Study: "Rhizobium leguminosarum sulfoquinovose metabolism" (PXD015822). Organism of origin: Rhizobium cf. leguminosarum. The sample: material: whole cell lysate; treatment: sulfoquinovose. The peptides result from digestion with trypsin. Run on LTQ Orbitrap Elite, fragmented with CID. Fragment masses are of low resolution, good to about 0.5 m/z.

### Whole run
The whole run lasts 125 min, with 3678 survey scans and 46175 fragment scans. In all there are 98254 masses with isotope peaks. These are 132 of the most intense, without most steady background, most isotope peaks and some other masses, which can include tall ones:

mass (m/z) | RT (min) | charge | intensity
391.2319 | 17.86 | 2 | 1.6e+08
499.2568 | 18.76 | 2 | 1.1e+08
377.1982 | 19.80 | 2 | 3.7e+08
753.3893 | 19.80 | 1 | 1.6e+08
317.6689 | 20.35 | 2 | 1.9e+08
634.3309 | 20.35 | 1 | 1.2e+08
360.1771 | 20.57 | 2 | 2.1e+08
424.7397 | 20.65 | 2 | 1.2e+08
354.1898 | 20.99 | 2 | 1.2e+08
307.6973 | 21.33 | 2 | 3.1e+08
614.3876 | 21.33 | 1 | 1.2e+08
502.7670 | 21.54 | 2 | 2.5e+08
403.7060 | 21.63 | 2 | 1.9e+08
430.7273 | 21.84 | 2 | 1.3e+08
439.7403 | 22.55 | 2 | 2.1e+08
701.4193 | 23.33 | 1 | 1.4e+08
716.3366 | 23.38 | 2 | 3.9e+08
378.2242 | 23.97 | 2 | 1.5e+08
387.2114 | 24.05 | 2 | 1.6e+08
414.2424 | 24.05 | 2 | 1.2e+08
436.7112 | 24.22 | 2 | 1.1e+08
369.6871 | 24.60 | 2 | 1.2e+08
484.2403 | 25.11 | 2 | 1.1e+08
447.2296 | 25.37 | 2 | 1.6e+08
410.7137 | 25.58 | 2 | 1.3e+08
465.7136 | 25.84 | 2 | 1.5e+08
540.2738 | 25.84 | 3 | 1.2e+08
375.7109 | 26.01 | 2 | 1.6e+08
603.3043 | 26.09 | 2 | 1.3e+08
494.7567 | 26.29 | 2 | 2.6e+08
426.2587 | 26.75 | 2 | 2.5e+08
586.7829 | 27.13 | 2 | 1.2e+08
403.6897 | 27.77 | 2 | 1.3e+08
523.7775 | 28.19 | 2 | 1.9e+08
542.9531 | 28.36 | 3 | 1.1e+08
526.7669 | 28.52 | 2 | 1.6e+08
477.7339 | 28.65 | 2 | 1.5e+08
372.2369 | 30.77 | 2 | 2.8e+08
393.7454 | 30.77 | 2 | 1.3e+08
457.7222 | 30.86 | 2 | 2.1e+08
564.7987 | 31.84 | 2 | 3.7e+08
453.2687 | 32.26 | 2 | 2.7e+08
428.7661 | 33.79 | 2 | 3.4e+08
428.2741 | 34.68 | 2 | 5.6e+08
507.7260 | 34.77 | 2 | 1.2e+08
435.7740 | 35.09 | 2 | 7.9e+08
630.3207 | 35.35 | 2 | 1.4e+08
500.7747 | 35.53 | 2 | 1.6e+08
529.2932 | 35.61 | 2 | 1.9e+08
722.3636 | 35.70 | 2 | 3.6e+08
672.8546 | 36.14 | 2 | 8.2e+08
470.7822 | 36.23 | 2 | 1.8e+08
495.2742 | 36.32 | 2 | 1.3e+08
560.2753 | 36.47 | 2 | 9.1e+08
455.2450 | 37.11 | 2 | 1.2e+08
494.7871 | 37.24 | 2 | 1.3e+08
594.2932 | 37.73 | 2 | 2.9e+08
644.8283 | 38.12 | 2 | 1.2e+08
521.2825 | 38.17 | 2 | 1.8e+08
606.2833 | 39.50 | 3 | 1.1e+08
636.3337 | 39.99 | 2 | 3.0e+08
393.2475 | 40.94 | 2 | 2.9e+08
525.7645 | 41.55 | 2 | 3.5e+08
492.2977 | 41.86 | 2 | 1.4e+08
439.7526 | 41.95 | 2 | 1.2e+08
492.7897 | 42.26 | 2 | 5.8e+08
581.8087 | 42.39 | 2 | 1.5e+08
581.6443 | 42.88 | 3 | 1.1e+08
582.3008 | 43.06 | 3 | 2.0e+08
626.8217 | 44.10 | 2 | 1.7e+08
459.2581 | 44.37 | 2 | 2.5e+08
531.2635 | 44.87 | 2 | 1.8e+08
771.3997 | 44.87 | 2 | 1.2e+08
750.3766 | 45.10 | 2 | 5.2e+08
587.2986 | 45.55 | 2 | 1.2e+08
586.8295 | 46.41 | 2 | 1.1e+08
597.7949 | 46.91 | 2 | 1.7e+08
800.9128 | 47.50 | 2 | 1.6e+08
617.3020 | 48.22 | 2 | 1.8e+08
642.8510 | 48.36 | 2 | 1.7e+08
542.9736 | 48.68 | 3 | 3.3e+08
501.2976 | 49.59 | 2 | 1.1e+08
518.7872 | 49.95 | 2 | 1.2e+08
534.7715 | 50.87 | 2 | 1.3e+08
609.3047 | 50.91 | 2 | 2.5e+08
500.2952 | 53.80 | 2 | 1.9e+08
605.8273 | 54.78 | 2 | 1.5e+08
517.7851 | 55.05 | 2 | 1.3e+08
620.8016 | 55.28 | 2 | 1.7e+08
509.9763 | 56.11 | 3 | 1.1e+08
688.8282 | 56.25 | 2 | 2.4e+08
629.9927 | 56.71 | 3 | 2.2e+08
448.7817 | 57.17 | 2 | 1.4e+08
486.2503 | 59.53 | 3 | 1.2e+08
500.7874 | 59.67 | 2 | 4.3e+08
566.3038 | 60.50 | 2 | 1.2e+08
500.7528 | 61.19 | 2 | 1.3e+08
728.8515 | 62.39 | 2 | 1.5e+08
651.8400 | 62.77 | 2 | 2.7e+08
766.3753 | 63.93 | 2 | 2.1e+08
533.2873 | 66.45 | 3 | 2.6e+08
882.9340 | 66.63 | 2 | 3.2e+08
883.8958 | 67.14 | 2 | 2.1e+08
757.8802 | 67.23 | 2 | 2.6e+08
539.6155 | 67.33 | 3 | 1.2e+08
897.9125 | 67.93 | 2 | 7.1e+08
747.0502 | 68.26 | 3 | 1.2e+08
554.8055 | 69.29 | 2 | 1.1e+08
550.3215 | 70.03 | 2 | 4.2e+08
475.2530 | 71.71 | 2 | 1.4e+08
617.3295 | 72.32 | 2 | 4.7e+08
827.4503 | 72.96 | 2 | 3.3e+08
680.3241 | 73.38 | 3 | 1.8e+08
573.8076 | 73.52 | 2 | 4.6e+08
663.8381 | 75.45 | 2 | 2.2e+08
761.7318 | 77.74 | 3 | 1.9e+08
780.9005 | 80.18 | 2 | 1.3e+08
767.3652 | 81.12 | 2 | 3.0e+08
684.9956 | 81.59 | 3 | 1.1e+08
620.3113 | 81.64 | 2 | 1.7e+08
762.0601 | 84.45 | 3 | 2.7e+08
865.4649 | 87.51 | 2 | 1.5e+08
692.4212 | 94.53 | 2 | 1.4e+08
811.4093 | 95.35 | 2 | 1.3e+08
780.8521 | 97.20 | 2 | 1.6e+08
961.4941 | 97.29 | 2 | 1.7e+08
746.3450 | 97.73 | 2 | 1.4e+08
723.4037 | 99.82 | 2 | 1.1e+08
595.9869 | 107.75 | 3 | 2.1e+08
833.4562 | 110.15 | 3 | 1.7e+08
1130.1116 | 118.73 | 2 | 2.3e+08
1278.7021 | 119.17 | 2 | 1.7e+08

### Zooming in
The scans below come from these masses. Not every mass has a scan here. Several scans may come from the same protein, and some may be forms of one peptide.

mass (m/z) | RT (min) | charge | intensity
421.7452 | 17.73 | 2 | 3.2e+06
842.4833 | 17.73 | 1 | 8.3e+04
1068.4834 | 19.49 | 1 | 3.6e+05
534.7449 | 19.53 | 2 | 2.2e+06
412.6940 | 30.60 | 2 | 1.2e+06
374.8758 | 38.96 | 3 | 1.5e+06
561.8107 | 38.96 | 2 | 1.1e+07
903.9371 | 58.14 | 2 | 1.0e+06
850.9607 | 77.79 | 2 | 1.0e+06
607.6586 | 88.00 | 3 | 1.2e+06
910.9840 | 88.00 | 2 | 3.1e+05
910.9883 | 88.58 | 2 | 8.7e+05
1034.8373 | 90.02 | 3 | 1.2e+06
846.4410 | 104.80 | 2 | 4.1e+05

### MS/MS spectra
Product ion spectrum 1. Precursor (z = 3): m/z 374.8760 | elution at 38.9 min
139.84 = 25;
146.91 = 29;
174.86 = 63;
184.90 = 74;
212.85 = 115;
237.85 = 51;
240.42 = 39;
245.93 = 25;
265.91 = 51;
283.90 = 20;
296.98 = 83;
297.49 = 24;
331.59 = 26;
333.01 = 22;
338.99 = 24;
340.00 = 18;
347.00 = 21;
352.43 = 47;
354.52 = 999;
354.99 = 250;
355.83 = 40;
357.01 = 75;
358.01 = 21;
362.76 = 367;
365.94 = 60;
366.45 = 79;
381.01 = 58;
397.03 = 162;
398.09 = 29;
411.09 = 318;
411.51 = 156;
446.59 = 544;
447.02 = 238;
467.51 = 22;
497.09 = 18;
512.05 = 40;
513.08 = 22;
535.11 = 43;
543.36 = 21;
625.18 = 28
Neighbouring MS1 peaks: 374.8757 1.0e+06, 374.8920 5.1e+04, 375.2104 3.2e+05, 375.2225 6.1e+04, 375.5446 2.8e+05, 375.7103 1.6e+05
Explained peaks:
296.98,y5++
354.52,y6++
446.59,y8++
397.03,b4-H2O
362.76,b7-H2O++
411.09,y7++ or b8-H2O++
398.09,b4-H2O isotope
First choice: ETAIDLVPHK
Probability: 99%

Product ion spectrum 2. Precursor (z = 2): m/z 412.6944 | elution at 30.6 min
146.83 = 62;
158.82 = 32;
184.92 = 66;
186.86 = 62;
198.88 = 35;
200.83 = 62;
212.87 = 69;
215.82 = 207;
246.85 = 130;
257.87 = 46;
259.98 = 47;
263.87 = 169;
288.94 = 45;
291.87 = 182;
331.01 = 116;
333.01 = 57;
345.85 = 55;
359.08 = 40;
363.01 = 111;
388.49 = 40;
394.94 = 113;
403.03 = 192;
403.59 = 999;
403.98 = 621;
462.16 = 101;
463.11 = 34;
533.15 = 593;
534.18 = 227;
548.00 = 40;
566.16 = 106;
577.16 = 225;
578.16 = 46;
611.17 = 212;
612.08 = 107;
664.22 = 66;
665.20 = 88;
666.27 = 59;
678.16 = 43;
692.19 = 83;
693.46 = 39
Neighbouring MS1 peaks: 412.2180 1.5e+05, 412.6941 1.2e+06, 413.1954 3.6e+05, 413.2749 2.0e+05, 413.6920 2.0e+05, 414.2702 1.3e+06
Explained peaks:
146.83,y1
259.98,y2
331.01,y3
462.16,y4
533.15,y5
664.22,y6
291.87,b2
363.01,b3
678.16,b6
263.87,a2
403.59,p-H2O++
463.11,y4 isotope
534.18,y5 isotope
First choice: C[Carbamidomethyl]MAMALK
Probability: 99%

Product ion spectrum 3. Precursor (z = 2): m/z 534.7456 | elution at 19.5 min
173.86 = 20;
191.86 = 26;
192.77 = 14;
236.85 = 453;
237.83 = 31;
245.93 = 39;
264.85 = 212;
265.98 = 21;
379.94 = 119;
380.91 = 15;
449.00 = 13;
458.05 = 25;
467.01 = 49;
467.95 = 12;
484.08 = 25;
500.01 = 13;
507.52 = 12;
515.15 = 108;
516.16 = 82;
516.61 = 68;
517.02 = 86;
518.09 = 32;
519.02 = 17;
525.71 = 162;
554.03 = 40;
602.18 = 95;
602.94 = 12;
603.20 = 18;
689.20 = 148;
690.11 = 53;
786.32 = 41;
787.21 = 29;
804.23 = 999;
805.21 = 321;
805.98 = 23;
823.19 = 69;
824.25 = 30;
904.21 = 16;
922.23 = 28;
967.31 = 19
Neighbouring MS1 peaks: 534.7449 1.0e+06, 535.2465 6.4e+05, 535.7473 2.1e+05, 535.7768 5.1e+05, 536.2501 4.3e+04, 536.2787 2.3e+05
Explained peaks:
245.93,y2
458.05,y4
515.15,y5
602.18,y6
689.20,y7
804.23,y8
484.08,y9++
264.85,b2
379.94,b3
467.01,b4
554.03,b5
823.19,b8
922.23,b9
786.32,y8-H2O
449.00,b4-H2O
904.21,b9-H2O
236.85,a2
525.71,p-H2O++
380.91,b3 isotope
467.95,b4 isotope
805.21,y8 isotope
824.25,b8 isotope
First choice: TYDSSGPDVK
Probability: 99%

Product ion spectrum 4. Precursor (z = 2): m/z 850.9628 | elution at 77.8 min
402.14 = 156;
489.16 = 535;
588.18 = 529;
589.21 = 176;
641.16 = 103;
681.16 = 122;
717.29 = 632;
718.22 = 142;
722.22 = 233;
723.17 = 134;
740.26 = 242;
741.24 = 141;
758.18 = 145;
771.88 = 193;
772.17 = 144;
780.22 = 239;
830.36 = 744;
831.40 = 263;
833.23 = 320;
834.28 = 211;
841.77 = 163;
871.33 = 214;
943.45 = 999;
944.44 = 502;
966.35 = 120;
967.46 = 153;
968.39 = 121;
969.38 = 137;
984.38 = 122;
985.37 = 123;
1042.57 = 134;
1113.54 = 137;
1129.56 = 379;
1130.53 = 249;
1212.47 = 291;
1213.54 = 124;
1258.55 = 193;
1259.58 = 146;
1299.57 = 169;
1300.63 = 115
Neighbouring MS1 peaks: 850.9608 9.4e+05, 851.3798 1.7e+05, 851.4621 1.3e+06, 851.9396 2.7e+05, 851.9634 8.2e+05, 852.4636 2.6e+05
Explained peaks:
402.14,y3
489.16,y4
588.18,y5
717.29,y6
830.36,y7
943.45,y8
1042.57,y9
1129.56,y10
1258.55,y11
722.22,y13++
771.88,y14++
758.18,b8
871.33,b9
984.38,b10
1113.54,b11
1212.47,b12
1299.57,b13
641.16,b7-H2O
740.26,b8-H2O
966.35,b10-H2O
967.46,b10-NH3
841.77,p-H2O++
589.21,y5 isotope
718.22,y6 isotope
831.40,y7 isotope
944.44,y8 isotope
1130.53,y10 isotope
1213.54,b12 isotope
1259.58,y11 isotope
1300.63,b13 isotope
First choice: SAVGQESVILEVSNLR
Probability: 99%

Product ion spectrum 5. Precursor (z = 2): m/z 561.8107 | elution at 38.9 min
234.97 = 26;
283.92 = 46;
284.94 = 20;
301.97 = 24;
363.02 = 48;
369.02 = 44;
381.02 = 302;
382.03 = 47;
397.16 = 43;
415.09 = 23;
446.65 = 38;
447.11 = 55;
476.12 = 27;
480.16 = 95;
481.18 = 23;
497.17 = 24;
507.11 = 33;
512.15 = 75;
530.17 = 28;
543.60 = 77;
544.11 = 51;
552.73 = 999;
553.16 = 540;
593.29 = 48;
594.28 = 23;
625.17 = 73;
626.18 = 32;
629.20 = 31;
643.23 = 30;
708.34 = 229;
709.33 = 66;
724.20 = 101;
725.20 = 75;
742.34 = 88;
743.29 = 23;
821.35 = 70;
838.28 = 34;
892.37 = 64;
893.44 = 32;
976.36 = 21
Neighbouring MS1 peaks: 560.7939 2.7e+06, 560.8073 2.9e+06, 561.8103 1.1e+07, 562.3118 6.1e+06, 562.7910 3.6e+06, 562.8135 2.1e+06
Explained peaks:
381.02,y3
480.16,y4
593.29,y5
708.34,y6
892.37,y8
446.65,y8++
497.17,y9++
301.97,b3
415.09,b4
530.17,b5
643.23,b6
742.34,b7
976.36,b9
363.02,y3-H2O
397.16,b4-H2O
512.15,b5-H2O
625.17,b6-H2O
724.20,b7-H2O
552.73,p-H2O++
382.03,y3 isotope
481.18,y4 isotope
594.28,y5 isotope
626.18,b6-H2O isotope
709.33,y6 isotope
743.29,b7 isotope
893.44,y8 isotope
First choice: ETAIDLVPHK
Probability: 99%

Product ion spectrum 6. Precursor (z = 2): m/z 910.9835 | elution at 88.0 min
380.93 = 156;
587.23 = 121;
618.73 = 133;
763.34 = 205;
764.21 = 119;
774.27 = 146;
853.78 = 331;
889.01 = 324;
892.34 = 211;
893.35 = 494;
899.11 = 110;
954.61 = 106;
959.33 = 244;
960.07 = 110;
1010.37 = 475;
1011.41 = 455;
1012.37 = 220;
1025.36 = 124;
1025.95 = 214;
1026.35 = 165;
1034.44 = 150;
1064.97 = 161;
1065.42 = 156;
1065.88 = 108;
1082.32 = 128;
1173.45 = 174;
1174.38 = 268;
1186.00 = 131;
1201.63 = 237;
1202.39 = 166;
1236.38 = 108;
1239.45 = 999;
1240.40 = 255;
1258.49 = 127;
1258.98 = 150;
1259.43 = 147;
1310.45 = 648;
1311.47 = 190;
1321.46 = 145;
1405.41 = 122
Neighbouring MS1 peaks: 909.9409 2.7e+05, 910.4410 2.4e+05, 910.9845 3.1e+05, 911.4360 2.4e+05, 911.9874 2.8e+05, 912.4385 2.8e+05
Explained peaks:
954.61,y7
1239.45,y10
1310.45,y11
1240.40,y10 isotope
1311.47,y11 isotope
First choice: AINLVAPSTLDDLWHR
Probability: 60%

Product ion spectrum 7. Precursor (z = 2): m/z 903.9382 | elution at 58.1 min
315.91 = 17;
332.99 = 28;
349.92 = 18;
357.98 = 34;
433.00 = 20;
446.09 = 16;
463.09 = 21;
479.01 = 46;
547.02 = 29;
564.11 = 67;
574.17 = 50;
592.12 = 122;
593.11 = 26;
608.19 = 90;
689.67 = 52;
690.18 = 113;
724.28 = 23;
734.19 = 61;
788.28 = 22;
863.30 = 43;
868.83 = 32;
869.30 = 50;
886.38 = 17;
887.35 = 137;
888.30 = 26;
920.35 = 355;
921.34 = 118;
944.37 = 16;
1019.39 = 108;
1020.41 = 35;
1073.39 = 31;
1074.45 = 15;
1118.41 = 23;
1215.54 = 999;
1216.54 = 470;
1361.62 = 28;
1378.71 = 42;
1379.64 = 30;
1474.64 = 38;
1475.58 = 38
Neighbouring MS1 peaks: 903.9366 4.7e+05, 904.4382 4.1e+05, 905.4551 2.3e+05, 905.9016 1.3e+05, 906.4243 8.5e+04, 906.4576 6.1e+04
Explained peaks:
332.99,y3
446.09,y4
734.19,y7
863.30,y8
920.35,y9
1019.39,y10
1118.41,y11
1215.54,y12
608.19,y12++
1378.71,y13
690.18,y13++
357.98,b3
592.12,b5
788.28,b7
887.35,b8
944.37,b9
1073.39,b10
1474.64,b14
869.30,b8-H2O
564.11,a5
593.11,b5 isotope
888.30,b8 isotope
921.34,y9 isotope
1020.41,y10 isotope
1074.45,b10 isotope
1216.54,y12 isotope
1379.64,y13 isotope
1475.58,b14 isotope
First choice: IEDAYPVVGEC[Carbamidomethyl]GAISAR
Probability: 99%

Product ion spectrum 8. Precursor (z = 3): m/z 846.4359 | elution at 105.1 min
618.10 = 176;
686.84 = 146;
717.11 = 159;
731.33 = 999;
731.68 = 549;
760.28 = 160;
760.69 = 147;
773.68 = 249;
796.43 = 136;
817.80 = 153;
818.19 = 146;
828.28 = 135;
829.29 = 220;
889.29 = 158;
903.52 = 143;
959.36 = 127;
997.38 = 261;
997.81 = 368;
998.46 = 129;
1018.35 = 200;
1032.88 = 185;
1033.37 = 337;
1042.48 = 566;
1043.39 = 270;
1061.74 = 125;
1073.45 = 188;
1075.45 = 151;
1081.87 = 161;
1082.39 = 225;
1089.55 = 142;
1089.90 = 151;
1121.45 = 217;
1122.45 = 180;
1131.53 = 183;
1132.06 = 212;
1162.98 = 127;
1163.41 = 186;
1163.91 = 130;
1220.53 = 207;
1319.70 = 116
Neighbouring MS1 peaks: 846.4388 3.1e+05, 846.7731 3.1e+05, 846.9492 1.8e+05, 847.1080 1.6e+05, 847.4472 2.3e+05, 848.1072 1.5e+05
Explained peaks: none made
First choice: no confident match

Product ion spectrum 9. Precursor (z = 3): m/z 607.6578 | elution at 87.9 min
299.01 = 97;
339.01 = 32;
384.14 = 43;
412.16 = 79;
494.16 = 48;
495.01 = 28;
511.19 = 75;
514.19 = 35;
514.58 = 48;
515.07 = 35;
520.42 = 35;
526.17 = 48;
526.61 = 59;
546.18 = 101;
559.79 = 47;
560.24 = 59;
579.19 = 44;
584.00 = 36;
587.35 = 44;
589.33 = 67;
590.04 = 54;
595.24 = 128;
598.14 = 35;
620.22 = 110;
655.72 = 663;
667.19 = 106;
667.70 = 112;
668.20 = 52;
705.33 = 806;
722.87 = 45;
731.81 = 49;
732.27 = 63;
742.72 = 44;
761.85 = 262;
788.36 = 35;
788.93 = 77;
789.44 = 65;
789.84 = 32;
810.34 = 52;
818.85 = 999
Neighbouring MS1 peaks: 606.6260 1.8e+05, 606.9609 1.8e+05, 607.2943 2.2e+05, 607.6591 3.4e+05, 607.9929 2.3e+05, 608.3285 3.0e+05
Explained peaks:
620.22,y10++
655.72,y11++
705.33,y12++
761.85,y13++
818.85,y14++
546.18,y14+++
299.01,b3
412.16,b4
511.19,b5
494.16,b5-NH3
First choice: AINLVAPSTLDDLWHR
Probability: 90%

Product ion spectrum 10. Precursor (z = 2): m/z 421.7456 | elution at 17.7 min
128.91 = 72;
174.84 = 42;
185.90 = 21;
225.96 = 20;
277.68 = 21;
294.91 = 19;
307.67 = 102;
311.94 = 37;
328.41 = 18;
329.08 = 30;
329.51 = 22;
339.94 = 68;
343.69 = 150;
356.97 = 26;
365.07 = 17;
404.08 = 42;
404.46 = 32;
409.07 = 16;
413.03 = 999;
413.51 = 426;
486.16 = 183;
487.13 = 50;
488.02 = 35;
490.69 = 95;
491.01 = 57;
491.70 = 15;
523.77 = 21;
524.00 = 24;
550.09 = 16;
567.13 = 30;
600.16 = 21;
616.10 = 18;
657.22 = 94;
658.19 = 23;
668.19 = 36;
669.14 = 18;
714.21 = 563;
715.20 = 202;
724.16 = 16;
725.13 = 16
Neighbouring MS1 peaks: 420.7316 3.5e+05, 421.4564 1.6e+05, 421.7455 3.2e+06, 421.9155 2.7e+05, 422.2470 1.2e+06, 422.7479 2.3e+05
Explained peaks:
174.84,y1
486.16,y4
600.16,y5
657.22,y6
714.21,y7
185.90,b2
356.97,b4
567.13,b6
668.19,b7
225.96,b3-NH3
339.94,b4-NH3
550.09,b6-NH3
413.51,p-NH3++
487.13,y4 isotope
658.19,y6 isotope
669.14,b7 isotope
715.20,y7 isotope
First choice: KGGNPLTR
Probability: 99%

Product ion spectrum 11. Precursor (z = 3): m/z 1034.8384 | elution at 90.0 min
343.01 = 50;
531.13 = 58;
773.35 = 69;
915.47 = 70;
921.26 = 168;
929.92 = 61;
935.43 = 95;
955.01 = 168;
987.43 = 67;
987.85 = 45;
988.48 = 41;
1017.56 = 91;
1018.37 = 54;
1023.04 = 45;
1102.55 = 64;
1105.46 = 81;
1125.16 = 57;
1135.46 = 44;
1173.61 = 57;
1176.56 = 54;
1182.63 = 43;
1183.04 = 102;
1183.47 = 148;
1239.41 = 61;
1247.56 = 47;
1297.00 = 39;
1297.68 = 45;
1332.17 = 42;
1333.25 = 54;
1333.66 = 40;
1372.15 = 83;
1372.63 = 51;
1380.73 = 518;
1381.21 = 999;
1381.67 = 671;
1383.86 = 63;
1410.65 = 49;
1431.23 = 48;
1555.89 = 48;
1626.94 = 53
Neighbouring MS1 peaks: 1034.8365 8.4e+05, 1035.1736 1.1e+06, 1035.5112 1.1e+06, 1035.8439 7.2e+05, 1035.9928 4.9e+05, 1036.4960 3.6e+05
Explained peaks:
531.13,y5
773.35,y7
987.43,y9
1102.55,y10
1173.61,y11
929.92,y18++
1125.16,y21++
1183.04,y22++
1239.41,y23++
1332.17,y25++
1380.73,y26++
1431.23,y27++
343.01,b4
1017.56,b10
1297.68,b13-H2O
1372.15,y26-NH3++ or y26-H2O++
1018.37,b10 isotope
First choice: AGLTPADIDYINAHGTSTMADTIELGAVER
Probability: 90%

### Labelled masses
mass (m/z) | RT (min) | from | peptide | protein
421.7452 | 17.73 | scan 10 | KGGNPLTR | DUF4167 domain-containing protein (A0A4Q8Y7E4)
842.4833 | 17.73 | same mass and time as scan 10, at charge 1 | KGGNPLTR | DUF4167 domain-containing protein (A0A4Q8Y7E4)
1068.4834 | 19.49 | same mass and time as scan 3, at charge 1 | TYDSSGPDVK | DUF4167 domain-containing protein (A0A4Q8Y7E4)
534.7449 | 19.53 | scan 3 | TYDSSGPDVK | DUF4167 domain-containing protein (A0A4Q8Y7E4)
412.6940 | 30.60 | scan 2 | C[Carbamidomethyl]MAMALK | 3-oxoacyl-[acyl-carrier-protein] synthase 2 (A0A179B7Z7)
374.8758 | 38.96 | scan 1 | ETAIDLVPHK | 3-oxoacyl-[acyl-carrier-protein] synthase 2 (A0A179B7Z7)
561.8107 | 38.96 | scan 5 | ETAIDLVPHK | 3-oxoacyl-[acyl-carrier-protein] synthase 2 (A0A179B7Z7)
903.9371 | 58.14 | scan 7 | IEDAYPVVGEC[Carbamidomethyl]GAISAR | rsmG
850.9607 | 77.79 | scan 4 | SAVGQESVILEVSNLR | rsmG
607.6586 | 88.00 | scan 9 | AINLVAPSTLDDLWHR | rsmG
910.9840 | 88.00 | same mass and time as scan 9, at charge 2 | AINLVAPSTLDDLWHR | rsmG
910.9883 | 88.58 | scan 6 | AINLVAPSTLDDLWHR (uncertain) | rsmG, if the peptide is right
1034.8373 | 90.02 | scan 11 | AGLTPADIDYINAHGTSTMADTIELGAVER | 3-oxoacyl-[acyl-carrier-protein] synthase 2 (A0A179B7Z7)
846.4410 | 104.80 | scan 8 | unlabelled | -

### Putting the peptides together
- Scans 1, 2, 5 and 11: 3 peptides of 3-oxoacyl-[acyl-carrier-protein] synthase 2 (A4U53_09985, A0A179B7Z7, Rhizobium leguminosarum). These scans cover residues 290-296, 298-327 and 381-390 of its 420 residues.
- Scans 3 and 10: 2 peptides of DUF4167 domain-containing protein (ELI03_19525, A0A4Q8Y7E4, Rhizobium leguminosarum). These scans cover residues 35-52 of its 257 residues.
- Scans 4, 7 and 9: 3 peptides of Ribosomal RNA small subunit methyltransferase G (rsmG, A0A7Y2R1W3, Rhizobium laguerreae). These scans cover residues 29-44, 119-135 and 187-202 of its 205 residues. Scan 6 may belong here too.